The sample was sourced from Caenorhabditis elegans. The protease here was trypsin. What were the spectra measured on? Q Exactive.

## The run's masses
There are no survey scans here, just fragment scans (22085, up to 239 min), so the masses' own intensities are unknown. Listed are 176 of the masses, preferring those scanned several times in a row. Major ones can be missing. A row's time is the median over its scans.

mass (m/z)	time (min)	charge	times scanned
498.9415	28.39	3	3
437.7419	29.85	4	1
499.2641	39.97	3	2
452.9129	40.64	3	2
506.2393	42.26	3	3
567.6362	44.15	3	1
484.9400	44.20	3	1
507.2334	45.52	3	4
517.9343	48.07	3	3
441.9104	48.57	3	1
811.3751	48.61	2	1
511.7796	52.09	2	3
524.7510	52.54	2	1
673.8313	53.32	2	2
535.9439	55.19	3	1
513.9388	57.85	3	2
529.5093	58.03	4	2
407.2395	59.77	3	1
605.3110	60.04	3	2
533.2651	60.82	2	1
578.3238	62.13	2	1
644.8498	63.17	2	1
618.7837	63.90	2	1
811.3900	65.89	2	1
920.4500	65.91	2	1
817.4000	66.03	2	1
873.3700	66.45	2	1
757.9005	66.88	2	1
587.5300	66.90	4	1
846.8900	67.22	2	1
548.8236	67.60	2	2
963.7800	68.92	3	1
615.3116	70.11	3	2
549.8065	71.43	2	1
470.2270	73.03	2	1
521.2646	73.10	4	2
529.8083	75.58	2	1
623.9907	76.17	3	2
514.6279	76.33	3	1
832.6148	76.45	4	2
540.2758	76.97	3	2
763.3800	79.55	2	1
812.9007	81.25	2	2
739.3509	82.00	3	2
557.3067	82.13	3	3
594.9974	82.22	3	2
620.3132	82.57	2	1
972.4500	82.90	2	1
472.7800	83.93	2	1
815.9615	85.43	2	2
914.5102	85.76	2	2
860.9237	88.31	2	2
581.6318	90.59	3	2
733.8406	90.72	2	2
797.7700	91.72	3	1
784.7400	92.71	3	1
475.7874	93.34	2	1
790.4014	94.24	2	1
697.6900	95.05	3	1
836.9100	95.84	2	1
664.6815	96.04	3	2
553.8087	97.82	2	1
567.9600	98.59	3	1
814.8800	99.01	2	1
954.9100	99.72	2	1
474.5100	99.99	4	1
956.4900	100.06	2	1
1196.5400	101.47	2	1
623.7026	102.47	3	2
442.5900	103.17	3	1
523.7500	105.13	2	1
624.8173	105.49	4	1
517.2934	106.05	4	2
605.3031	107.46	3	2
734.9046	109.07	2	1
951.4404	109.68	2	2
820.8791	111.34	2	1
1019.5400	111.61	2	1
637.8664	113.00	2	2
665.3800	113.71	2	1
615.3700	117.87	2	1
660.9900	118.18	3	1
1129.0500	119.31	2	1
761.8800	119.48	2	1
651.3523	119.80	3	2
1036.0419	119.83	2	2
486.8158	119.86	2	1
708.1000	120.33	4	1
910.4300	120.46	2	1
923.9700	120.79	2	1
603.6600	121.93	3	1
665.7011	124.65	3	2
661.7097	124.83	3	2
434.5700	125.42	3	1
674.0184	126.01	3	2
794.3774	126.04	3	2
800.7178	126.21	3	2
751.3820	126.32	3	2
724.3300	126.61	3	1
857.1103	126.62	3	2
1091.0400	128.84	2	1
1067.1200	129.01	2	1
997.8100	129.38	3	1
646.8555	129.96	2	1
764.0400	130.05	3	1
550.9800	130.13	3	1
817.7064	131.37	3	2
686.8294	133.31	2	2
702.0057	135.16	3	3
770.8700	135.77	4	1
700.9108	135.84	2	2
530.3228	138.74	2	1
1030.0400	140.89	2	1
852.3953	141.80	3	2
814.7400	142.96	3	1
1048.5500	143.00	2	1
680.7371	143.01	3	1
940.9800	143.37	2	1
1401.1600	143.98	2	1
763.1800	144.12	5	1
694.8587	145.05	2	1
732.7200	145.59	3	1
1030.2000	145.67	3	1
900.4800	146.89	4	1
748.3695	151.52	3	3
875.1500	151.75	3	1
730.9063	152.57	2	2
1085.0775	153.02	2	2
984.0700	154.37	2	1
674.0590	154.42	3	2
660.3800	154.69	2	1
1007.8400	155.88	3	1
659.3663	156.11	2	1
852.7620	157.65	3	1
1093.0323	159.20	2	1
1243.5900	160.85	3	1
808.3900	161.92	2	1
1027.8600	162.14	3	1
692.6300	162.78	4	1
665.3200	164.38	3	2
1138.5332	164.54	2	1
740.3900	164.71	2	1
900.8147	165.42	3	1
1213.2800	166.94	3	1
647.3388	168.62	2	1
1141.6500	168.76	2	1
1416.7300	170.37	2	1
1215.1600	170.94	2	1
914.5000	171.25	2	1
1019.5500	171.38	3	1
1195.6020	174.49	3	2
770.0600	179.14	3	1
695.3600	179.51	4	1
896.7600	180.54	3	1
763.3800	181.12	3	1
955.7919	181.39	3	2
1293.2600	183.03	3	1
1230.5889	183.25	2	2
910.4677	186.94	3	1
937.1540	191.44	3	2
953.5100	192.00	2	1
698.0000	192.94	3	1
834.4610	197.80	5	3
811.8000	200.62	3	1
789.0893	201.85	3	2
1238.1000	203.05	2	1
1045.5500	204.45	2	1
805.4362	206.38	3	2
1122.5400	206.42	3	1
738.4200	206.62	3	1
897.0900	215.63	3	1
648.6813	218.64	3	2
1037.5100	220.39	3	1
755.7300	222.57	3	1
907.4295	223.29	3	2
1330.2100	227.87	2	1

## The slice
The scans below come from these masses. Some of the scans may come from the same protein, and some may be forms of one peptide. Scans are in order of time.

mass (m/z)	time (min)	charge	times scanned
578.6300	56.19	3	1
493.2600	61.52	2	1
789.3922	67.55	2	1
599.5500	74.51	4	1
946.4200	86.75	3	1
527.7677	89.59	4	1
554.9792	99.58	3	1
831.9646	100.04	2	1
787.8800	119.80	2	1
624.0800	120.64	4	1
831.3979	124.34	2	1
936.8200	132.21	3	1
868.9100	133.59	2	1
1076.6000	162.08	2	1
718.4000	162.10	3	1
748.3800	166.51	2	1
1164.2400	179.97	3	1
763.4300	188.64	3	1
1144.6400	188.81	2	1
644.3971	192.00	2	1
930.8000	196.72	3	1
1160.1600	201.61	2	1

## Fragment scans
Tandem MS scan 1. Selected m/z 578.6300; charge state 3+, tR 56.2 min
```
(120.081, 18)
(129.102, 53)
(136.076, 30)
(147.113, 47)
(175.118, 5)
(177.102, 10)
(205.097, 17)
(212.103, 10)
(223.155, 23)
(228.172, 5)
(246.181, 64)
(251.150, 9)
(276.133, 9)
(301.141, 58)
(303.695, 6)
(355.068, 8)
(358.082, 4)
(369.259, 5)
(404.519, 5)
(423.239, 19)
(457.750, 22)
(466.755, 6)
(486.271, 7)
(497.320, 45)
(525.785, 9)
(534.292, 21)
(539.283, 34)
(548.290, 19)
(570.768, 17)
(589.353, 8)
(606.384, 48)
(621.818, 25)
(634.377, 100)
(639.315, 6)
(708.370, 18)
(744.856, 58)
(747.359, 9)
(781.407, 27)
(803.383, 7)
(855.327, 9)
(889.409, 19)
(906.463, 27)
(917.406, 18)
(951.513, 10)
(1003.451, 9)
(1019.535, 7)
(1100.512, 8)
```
Peak assignments: 120.081 is immonium F; 129.102 is y1-H2O; 136.076 is immonium Y; 147.113 is y1; 212.103 is int(PN); 228.172 is y2-H2O; 246.181 is y2; 369.259 is b3; 423.239 is b7²⁺; 457.750 is b8-H2O²⁺; 466.755 is b8²⁺; 497.320 is b4; 539.283 is b9-H2O²⁺; 548.290 is b9²⁺; 606.384 is a5; 621.818 is b10²⁺; 634.377 is b5; 639.315 is y5; 744.856 is b12²⁺; 889.409 is y7; 1003.451 is y8; 1100.512 is y9
Candidates, best first:
1. RLVQHPNSYFMDVK [99%]
Source protein: Small ribosomal subunit protein eS27 (rps-27, Q9TXP0)

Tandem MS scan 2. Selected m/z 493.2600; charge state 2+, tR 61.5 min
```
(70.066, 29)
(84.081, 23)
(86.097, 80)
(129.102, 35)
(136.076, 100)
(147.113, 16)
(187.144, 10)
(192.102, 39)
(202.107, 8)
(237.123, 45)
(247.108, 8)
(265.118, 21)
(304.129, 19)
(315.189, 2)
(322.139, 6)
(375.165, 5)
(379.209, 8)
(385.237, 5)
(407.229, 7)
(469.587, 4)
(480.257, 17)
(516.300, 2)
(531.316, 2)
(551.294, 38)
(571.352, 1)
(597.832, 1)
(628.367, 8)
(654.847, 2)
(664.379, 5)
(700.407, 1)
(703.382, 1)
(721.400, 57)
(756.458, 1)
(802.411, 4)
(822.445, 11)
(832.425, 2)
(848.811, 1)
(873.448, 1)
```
Peak assignments: 86.097 is immonium L/I; 136.076 is immonium Y; 237.123 is a2; 247.108 is b2-H2O; 265.118 is b2; 304.129 is b3-H2O; 322.139 is b3; 379.209 is y3; 480.257 is y4; 551.294 is y5; 664.379 is y6; 703.382 is y7-H2O; 721.400 is y7; 822.445 is y8
Candidates, best first:
1. YTGIATGFR [99%]
Source protein: Phosphate carrier protein, mitochondrial (F01G4.6, P40614)

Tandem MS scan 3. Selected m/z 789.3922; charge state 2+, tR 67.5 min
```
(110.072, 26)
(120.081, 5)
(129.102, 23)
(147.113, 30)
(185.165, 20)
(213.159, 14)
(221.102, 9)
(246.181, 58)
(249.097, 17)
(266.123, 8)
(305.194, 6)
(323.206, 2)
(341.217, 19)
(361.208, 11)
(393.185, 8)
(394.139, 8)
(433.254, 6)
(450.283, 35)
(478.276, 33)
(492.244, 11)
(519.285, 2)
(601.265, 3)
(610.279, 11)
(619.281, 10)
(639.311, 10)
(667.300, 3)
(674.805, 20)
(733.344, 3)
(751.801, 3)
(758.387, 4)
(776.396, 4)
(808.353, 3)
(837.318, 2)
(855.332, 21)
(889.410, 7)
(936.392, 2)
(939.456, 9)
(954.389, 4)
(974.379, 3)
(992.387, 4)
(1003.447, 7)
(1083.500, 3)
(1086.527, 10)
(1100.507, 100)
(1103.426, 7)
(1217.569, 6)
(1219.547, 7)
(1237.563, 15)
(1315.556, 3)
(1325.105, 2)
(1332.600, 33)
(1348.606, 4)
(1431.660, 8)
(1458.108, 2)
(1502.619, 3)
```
Compared with scan 1, this peptide measures about 156.10 Da lighter. The peaks in common include that scan's y1, y2, y5, y7, y8 and y9. Shifted by that mass: that scan's b3 to 213.159 (b2 here), b4 to 341.217 (b3 here), b5 to 478.276 (b4 here).
Peak assignments: 110.072 is immonium H; 120.081 is immonium F; 129.102 is y1-H2O; 147.113 is y1; 185.165 is a2; 213.159 is b2; 246.181 is y2; 266.123 is int(QH); 323.206 is b3-H2O; 341.217 is b3; 361.208 is y3; 393.185 is y6-NH3²⁺; 394.139 is int(FMD); 450.283 is a4; 478.276 is b4; 492.244 is y4; 610.279 is y10-H2O²⁺; 619.281 is y10²⁺; 639.311 is y5; 674.805 is y11-NH3²⁺; 758.387 is b7-H2O; 776.396 is b7; 889.410 is y7; 939.456 is b8; 1003.447 is y8; 1083.500 is y9-NH3; 1086.527 is b9; 1100.507 is y9; 1217.569 is b10; 1219.547 is y10-H2O; 1237.563 is y10; 1315.556 is b11-NH3; 1332.600 is b11; 1348.606 is y11-NH3; 1431.660 is b12
Candidates, best first:
1. LVQHPNSYFMDVK [99%]
Source protein: Small ribosomal subunit protein eS27 (rps-27, Q9TXP0)

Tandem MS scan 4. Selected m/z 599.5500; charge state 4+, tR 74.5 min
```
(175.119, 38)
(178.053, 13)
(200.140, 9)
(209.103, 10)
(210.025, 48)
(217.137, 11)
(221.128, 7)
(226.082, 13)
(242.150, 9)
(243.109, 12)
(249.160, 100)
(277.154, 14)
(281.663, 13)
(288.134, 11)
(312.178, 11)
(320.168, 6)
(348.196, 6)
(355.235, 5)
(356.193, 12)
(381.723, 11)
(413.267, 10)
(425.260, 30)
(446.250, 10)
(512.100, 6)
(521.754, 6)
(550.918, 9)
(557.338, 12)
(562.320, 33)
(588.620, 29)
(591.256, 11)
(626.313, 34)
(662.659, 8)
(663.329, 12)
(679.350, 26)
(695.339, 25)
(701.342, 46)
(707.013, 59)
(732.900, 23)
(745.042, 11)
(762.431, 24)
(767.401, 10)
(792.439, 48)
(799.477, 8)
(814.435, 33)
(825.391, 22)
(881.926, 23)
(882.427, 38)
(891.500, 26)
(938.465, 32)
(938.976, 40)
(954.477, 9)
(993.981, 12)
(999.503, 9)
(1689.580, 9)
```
Peak assignments: nothing assigned
Candidates, best first: no confident match

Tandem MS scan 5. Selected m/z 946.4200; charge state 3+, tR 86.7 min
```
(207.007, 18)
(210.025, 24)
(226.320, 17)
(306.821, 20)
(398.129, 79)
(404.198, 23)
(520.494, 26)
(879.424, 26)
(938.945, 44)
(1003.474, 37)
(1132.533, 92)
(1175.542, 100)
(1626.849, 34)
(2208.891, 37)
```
Peak assignments: 398.129 is b5-H2O; 938.945 is y19²⁺; 1003.474 is y20²⁺; 1175.542 is y24²⁺
Candidates, best first:
1. EGGDGASGAEEGTAQALLDSKGDEAMANGK picked at isotope +1 [55%]
Source protein: Calcium-transporting ATPase (mca-3, O76832), if the peptide is right

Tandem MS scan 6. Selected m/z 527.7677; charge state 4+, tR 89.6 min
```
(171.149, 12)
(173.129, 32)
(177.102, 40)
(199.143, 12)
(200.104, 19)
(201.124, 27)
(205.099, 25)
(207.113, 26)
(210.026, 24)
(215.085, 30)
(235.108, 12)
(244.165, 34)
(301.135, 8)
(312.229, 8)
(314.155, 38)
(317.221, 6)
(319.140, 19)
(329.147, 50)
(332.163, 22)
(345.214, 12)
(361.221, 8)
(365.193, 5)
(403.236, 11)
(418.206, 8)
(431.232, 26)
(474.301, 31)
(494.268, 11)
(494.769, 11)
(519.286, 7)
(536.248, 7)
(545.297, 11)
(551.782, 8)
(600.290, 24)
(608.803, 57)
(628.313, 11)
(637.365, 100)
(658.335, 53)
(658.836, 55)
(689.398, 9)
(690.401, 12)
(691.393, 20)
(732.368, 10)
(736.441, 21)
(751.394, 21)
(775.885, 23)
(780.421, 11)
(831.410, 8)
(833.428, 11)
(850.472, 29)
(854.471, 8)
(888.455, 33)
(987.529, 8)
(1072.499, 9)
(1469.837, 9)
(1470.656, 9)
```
Peak assignments: 205.099 is a2; 215.085 is b2-H2O; 244.165 is y2; 314.155 is b3-H2O; 329.147 is int(VND); 332.163 is b3; 345.214 is y3; 403.236 is a4; 431.232 is b4; 494.268 is y8²⁺; 494.769 is y8²⁺ M+1; 551.782 is y9²⁺; 600.290 is y10-NH3²⁺; 608.803 is y10²⁺; 628.313 is b6-H2O; 658.335 is y11²⁺; 658.836 is y11²⁺ M+1; 751.394 is y6; 888.455 is y7; 987.529 is y8
Candidates, best first:
1. MTVVQSFVNDVHYKDTPK [99%]
Source protein: Calcium-transporting ATPase (mca-3, O76832)

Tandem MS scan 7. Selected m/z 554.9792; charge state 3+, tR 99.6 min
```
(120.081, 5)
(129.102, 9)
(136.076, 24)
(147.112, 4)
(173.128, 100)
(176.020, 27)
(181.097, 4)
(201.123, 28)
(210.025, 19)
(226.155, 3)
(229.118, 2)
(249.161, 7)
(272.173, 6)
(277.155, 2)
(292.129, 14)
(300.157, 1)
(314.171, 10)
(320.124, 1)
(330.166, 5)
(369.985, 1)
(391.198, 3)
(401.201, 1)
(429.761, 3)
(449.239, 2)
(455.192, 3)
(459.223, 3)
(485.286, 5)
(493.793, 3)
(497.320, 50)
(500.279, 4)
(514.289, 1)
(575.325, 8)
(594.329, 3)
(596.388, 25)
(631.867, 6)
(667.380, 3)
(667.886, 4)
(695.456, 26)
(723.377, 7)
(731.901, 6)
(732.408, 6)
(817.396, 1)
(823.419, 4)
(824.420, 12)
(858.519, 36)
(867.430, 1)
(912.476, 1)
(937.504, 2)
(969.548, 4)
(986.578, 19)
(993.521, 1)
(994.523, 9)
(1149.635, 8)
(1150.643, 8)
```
Peak assignments: 136.076 is immonium Y; 173.128 is a2; 201.123 is b2; 226.155 is int(PK); 229.118 is int(VE); 249.161 is y4²⁺; 272.173 is y2; 277.155 is int(LY); 292.129 is int(YQ); 300.157 is int(VEA); 314.171 is int(EAL); 330.166 is b3; 391.198 is int(QYV); 401.201 is b4; 429.761 is y7²⁺; 455.192 is int(YQY); 485.286 is y8-NH3²⁺; 493.793 is y8²⁺; 497.320 is y4; 514.289 is b5; 575.325 is y9²⁺; 596.388 is y5; 631.867 is y10²⁺; 667.380 is y11²⁺; 667.886 is y11²⁺ M+1; 695.456 is y6; 731.901 is y12²⁺; 732.408 is y12²⁺ M+1; 858.519 is y7; 969.548 is y8-NH3; 986.578 is y8; 1149.635 is y9; 1150.643 is y9 M+1
Candidates, best first:
1. TVEALYQYVVPKPR [99%]
Source protein: Phosphate carrier protein, mitochondrial (F01G4.6, P40614)

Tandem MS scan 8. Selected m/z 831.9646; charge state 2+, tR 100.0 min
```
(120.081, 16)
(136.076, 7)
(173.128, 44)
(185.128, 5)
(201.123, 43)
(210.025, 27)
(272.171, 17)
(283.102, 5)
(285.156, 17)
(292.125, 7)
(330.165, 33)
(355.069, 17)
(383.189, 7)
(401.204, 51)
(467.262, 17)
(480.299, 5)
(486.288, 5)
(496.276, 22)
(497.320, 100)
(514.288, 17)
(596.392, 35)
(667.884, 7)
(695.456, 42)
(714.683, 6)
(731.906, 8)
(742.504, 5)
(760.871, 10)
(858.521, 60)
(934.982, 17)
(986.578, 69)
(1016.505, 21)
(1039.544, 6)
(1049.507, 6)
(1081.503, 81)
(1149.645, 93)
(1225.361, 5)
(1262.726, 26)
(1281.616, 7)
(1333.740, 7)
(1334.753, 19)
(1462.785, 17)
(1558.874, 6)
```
Same neutral mass as scan 7, at another charge and at about the same time. The peaks in common include scan 7's y2, y4, y5, y6, y7, y8, y9 and y12²⁺.
Peak assignments: 136.076 is immonium Y; 173.128 is a2; 185.128 is int(AL); 201.123 is b2; 272.171 is y2; 330.165 is b3; 383.189 is b4-H2O; 401.204 is b4; 496.276 is b5-H2O; 497.320 is y4; 514.288 is b5; 596.392 is y5; 695.456 is y6; 731.906 is y12²⁺; 858.521 is y7; 986.578 is y8; 1149.645 is y9; 1262.726 is y10
Candidates, best first:
1. TVEALYQYVVPKPR [99%]
Source protein: Phosphate carrier protein, mitochondrial (F01G4.6, P40614)

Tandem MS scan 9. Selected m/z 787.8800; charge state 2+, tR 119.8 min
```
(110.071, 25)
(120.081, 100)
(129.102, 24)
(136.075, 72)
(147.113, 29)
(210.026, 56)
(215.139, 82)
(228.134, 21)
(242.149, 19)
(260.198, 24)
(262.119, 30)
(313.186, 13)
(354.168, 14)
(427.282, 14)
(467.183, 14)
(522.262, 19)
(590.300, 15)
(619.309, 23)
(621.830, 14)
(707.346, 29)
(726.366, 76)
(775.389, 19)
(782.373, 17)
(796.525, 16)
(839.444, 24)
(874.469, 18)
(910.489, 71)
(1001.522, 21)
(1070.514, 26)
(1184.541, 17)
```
Peak assignments: 120.081 is immonium F; 129.102 is y1-H2O; 136.075 is immonium Y; 147.113 is y1; 215.139 is a2; 260.198 is y2; 262.119 is int(FN); 726.366 is y6; 839.444 is y7; 910.489 is y8; 1070.514 is y9; 1184.541 is y10
Candidates, best first:
1. ELFNC[+57.0215]ALSTYDLK picked at isotope +1 [98%]
Source protein: Elongator complex protein 1 (elpc-1, Q9N595)

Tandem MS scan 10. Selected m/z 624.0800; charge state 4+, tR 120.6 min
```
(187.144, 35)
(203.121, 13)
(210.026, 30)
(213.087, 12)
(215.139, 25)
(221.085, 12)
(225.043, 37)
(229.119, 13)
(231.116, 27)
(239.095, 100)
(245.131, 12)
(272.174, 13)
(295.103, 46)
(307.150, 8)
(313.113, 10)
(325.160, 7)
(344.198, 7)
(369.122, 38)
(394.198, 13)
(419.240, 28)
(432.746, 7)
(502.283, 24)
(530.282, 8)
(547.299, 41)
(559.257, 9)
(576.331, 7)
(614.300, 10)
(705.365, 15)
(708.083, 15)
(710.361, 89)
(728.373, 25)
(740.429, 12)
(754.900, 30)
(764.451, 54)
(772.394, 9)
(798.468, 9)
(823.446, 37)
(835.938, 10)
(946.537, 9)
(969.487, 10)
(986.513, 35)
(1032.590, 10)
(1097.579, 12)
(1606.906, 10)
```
Peak assignments: 272.174 is y2; 419.240 is y3; 530.282 is y4-NH3; 547.299 is y4; 710.361 is y5; 823.446 is y6; 835.938 is b14²⁺; 969.487 is b8; 986.513 is y7; 1097.579 is b9
Candidates, best first:
1. KSPLNENWKPDVVYLYQFPR [90%]
Source protein: Failed axon connections homolog (faxc-2, Q9NAG5)

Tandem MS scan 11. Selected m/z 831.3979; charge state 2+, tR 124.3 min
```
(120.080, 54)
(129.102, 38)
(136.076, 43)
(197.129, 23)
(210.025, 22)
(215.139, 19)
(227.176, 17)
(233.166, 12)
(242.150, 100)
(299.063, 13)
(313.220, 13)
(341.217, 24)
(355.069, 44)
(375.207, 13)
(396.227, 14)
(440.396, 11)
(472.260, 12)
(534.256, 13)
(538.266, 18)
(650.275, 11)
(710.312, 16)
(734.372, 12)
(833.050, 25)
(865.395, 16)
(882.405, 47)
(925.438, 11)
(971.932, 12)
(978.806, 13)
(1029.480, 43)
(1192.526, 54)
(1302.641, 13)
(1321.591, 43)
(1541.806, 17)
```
Peak assignments: 120.080 is immonium F; 129.102 is y1-H2O; 136.076 is immonium Y; 242.150 is b3; 313.220 is a4; 341.217 is b4; 375.207 is y3; 538.266 is y4; 710.312 is y6; 882.405 is y8; 1029.480 is y9; 1192.526 is y10; 1321.591 is y11
Candidates, best first:
1. AAVVEYFTAGDYMPK [99%]
Source protein: Solute carrier family 12 member 9 (CELE_T04B8.5, O44846)

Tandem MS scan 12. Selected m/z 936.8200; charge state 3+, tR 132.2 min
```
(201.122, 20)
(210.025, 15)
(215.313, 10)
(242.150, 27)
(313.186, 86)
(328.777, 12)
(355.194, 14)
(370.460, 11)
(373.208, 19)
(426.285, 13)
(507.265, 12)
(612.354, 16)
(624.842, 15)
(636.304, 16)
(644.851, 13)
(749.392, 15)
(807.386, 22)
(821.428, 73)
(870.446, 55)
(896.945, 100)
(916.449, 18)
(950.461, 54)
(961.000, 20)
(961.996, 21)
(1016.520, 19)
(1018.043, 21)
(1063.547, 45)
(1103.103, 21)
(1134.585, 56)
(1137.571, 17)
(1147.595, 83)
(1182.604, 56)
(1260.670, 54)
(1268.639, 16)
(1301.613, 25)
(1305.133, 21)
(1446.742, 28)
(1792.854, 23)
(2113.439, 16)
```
Peak assignments: 201.122 is b2; 355.194 is b4-H2O; 373.208 is b4; 507.265 is y4; 636.304 is y5; 821.428 is y7; 896.945 is y16²⁺; 950.461 is y8; 961.000 is y17²⁺; 1063.547 is y9; 1134.585 is y10; 1182.604 is y21²⁺; 1268.639 is y23²⁺; 1792.854 is y16
Candidates, best first:
1. SIATAC[+57.0215]GILKPGEDFIALEGKEFNAR picked at isotope +1 [90%]
Source protein: Calcium-transporting ATPase (mca-3, O76832)

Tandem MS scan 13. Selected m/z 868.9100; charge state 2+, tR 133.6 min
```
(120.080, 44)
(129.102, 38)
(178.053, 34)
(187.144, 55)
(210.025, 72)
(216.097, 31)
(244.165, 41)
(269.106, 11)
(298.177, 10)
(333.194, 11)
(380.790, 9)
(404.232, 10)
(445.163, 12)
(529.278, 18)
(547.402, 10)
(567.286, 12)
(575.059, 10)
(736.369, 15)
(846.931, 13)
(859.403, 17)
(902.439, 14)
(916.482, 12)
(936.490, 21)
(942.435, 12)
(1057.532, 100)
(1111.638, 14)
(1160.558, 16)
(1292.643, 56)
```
Peak assignments: 120.080 is immonium F; 129.102 is y1-H2O; 216.097 is b2; 333.194 is y2; 404.232 is y3; 445.163 is b4; 736.369 is y6; 936.490 is y8; 1292.643 is y11
Candidates, best first:
1. NTDNPMQSLNAFAWK [90%]
Source protein: Phosphatidylinositol-3,5-bisphosphate 3-phosphatase MTMR3 (mtm-3, Q22712)

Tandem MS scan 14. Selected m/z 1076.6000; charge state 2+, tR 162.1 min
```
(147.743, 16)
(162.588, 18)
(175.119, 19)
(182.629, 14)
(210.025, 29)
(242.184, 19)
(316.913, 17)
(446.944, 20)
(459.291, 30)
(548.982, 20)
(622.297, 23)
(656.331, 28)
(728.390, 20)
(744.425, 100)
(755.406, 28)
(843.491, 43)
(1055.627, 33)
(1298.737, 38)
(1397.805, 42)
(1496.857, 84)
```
Peak assignments: 242.184 is y2-H2O; 459.291 is y4; 656.331 is b7; 744.425 is y7; 755.406 is b8; 843.491 is y8; 1055.627 is y10; 1298.737 is y12; 1397.805 is y13; 1496.857 is y14
Candidates, best first:
1. GGQSVQVVVNELVVGDIAQIK [90%]
Source protein: Calcium-transporting ATPase (mca-3, O76832)

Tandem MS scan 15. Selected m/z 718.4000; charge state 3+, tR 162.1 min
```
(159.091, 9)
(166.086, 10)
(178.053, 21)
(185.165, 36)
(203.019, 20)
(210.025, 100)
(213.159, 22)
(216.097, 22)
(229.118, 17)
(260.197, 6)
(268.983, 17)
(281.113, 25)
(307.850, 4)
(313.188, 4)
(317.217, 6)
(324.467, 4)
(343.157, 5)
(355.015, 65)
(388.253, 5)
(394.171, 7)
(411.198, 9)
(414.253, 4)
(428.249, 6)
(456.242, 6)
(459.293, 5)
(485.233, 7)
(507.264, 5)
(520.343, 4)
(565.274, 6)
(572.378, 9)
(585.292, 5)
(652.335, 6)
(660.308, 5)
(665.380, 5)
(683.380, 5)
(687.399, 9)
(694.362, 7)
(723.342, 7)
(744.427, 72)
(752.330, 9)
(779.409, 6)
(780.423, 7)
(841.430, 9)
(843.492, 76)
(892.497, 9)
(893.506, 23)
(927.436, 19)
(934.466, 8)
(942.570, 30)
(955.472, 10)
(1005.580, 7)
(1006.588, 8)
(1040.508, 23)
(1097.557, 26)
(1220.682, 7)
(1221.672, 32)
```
Peak assignments: 260.197 is y2; 313.188 is int(VVN); 388.253 is y3; 411.198 is b5-H2O; 456.242 is int(VNEL); 459.293 is y4; 572.378 is y5; 687.399 is y6; 744.427 is y7; 843.492 is y8; 942.570 is y9; 1097.557 is b11
Candidates, best first:
1. GGQSVQVVVNELVVGDIAQIK picked at isotope +1 [75%]
2. GGQSVQVVVN[+0.9840]ELVVGDIAQIK [10%]
Source protein: Calcium-transporting ATPase (mca-3, O76832)

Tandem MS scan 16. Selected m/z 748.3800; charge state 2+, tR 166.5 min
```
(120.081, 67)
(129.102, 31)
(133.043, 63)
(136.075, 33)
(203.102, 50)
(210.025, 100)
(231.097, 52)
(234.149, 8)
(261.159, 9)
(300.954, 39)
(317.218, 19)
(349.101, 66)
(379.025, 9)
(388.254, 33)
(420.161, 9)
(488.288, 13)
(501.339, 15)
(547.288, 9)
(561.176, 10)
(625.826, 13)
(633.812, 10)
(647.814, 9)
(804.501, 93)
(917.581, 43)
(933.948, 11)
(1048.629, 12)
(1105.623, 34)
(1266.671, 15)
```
Peak assignments: 120.081 is immonium F; 129.102 is y1-H2O; 133.043 is immonium C(cam); 203.102 is a2; 231.097 is b2; 317.218 is y3; 349.101 is int(C[+57.0215]GM); 388.254 is y4; 501.339 is y5; 561.176 is b5-H2O; 804.501 is y8; 917.581 is y9; 1048.629 is y10
Candidates, best first:
1. TEC[+57.0215]GMLGFVLALGK [90%]
Source protein: Calcium-transporting ATPase (mca-3, O76832)

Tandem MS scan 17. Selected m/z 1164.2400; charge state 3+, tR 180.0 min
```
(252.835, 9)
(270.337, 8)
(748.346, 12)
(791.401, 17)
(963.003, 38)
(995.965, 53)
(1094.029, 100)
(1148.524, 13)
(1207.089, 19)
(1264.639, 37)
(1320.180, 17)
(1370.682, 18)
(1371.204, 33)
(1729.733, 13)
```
Peak assignments: 995.965 is y17²⁺; 1094.029 is y19²⁺; 1371.204 is y24²⁺
Candidates, best first:
1. YSEDAAITLLNLPVPPDN[+0.9840]ADIDADRYLEMVR [45%]
Source protein: Solute carrier family 12 member 9 (CELE_T04B8.5, O44846), if the peptide is right

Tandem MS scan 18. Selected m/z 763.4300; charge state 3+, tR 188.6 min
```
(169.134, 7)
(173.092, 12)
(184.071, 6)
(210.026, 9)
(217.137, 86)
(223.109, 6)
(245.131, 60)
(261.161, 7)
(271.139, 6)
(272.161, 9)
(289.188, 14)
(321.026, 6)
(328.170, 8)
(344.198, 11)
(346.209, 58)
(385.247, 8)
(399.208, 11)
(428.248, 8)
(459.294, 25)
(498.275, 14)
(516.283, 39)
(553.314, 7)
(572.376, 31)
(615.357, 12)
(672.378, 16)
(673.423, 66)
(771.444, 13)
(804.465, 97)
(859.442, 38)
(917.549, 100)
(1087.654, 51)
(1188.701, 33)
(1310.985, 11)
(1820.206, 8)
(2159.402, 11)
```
Peak assignments: 173.092 is int(TA); 217.137 is a2; 245.131 is b2; 271.139 is int(GVN); 272.161 is y3-NH3; 289.188 is y3; 344.198 is b3; 346.209 is y4; 385.247 is int(LVTA); 459.294 is y5; 498.275 is b5-H2O; 516.283 is b5; 572.376 is y6; 615.357 is b6; 672.378 is b7; 673.423 is y7; 771.444 is b8; 804.465 is y8; 917.549 is y9; 1087.654 is y11; 1188.701 is y12
Candidates, best first:
1. MLVTAVGVNSQTGIIMTLLGAAK [99%]
Source protein: Calcium-transporting ATPase (mca-3, O76832)

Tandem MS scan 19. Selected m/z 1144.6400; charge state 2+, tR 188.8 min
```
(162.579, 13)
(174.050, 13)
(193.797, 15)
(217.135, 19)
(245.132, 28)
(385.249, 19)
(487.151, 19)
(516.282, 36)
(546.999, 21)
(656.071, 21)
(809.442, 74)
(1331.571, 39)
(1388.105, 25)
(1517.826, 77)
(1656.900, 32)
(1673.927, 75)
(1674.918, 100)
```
Peak assignments: 217.135 is a2; 245.132 is b2; 516.282 is b5; 1517.826 is y15; 1656.900 is y17-NH3; 1673.927 is y17; 1674.918 is y17 M+1
Candidates, best first:
1. MLVTAVGVNSQTGIIMTLLGAAK [60%]
Source protein: Calcium-transporting ATPase (mca-3, O76832), if the peptide is right

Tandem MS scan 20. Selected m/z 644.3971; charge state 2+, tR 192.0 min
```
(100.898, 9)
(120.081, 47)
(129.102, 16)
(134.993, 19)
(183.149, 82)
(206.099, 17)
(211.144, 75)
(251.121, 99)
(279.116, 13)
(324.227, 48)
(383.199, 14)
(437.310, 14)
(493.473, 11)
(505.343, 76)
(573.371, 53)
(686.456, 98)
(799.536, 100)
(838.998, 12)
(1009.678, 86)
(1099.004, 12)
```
Peak assignments: 120.081 is immonium F; 183.149 is int(PL-CO); 211.144 is int(PL); 251.121 is a2; 279.116 is b2; 324.227 is int(PLL); 437.310 is int(PLLL); 505.343 is y9²⁺; 573.371 is y5; 686.456 is y6; 799.536 is y7; 1009.678 is y9
Candidates, best first:
1. MFPLLLTALLR [90%]
Source protein: Elongator complex protein 1 (elpc-1, Q9N595)

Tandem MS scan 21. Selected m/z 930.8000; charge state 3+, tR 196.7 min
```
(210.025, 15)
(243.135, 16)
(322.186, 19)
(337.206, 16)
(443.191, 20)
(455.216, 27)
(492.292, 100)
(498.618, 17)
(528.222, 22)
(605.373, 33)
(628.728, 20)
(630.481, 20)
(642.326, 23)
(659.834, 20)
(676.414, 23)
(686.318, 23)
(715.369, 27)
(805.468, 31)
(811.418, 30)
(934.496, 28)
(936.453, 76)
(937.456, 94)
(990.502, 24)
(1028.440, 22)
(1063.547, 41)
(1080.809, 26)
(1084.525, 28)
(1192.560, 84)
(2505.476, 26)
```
Peak assignments: 322.186 is y2; 455.216 is int(PVEE); 492.292 is y4; 605.373 is y5; 676.414 is y6; 715.369 is int(PVEELF); 811.418 is b8; 934.496 is y8; 1063.547 is y9
Candidates, best first:
1. SGVPVEELFPTAEEIEEEEAIGLFR [90%]
Source protein: Large ribosomal subunit protein mL64 (CELE_K07A1.10, P90915)

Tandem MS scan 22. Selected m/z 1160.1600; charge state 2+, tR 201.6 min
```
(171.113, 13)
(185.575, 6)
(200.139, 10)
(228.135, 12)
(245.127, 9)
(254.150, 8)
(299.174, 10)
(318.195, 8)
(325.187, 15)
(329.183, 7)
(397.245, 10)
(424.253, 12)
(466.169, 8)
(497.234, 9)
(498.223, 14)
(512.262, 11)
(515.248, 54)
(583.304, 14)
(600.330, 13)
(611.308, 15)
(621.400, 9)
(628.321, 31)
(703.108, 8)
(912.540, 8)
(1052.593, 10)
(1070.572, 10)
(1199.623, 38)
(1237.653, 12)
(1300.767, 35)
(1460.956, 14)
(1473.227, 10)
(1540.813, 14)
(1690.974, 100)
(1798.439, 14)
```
Peak assignments: 200.139 is a2; 228.135 is b2; 329.183 is b3; 497.234 is b5-H2O; 498.223 is b5-NH3; 515.248 is b5; 611.308 is b6-NH3; 621.400 is int(PPTLLV); 628.321 is b6; 1052.593 is y11-H2O; 1070.572 is y11; 1690.974 is y17
Candidates, best first:
1. NLTDALPPTLLVHGVSSVISTAL picked at isotope +1 [60%]
Source protein: Solute carrier family 12 member 9 (CELE_T04B8.5, O44846), if the peptide is right

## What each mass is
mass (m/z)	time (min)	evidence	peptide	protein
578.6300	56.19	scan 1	RLVQHPNSYFMDVK	rps-27
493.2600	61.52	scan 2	YTGIATGFR	F01G4.6
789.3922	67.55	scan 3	LVQHPNSYFMDVK	rps-27
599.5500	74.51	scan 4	unknown	-
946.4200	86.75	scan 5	EGGDGASGAEEGTAQALLDSKGDEAMANGK picked at isotope +1 (uncertain)	mca-3, if the peptide is right
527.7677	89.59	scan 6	MTVVQSFVNDVHYKDTPK	mca-3
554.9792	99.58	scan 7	TVEALYQYVVPKPR	F01G4.6
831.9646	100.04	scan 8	TVEALYQYVVPKPR	F01G4.6
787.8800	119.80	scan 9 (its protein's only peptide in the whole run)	ELFNC[+57.0215]ALSTYDLK picked at isotope +1	elpc-1 (rests on one peptide)
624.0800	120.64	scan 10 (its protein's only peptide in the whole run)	KSPLNENWKPDVVYLYQFPR	faxc-2 (rests on one peptide)
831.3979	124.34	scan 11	AAVVEYFTAGDYMPK	Solute carrier family 12 member 9 (O44846)
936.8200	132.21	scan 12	SIATAC[+57.0215]GILKPGEDFIALEGKEFNAR picked at isotope +1	mca-3
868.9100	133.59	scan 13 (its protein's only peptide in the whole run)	NTDNPMQSLNAFAWK	mtm-3 (rests on one peptide)
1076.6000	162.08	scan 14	GGQSVQVVVNELVVGDIAQIK	mca-3
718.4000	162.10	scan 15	GGQSVQVVVNELVVGDIAQIK picked at isotope +1 (uncertain)	mca-3
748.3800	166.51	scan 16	TEC[+57.0215]GMLGFVLALGK	mca-3
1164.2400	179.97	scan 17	YSEDAAITLLNLPVPPDN[+0.9840]ADIDADRYLEMVR (only a guess)	Solute carrier family 12 member 9 (O44846), if the peptide is right
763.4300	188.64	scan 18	MLVTAVGVNSQTGIIMTLLGAAK	mca-3
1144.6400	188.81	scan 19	MLVTAVGVNSQTGIIMTLLGAAK (uncertain)	mca-3, if the peptide is right
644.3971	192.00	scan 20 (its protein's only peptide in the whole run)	MFPLLLTALLR	elpc-1 (rests on one peptide)
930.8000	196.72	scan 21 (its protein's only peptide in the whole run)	SGVPVEELFPTAEEIEEEEAIGLFR	Large ribosomal subunit protein mL64 (P90915) (rests on one peptide)
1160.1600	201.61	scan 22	NLTDALPPTLLVHGVSSVISTAL picked at isotope +1 (uncertain)	Solute carrier family 12 member 9 (O44846), if the peptide is right

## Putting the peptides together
- Scans 1 and 3: 2 peptides of Small ribosomal subunit protein eS27 (rps-27, Q9TXP0). These scans cover residues 23-36 of its 83 residues.
- Scans 2, 7 and 8: 2 peptides of Phosphate carrier protein, mitochondrial (F01G4.6, P40614). These scans cover residues 78-86 and 219-232 of its 340 residues.
- Scans 6, 12, 14, 15, 16 and 18: 5 peptides of Calcium-transporting ATPase (mca-3, O76832). These scans cover residues 169-189, 243-265, 442-459, 502-515 and 685-710 of its 1237 residues. Scans 5 and 19 may belong here too.
- Scans 9 and 20: 2 peptides of Elongator complex protein 1 (elpc-1, Q9N595). These scans cover residues 728-738 and 781-793 of its 1211 residues.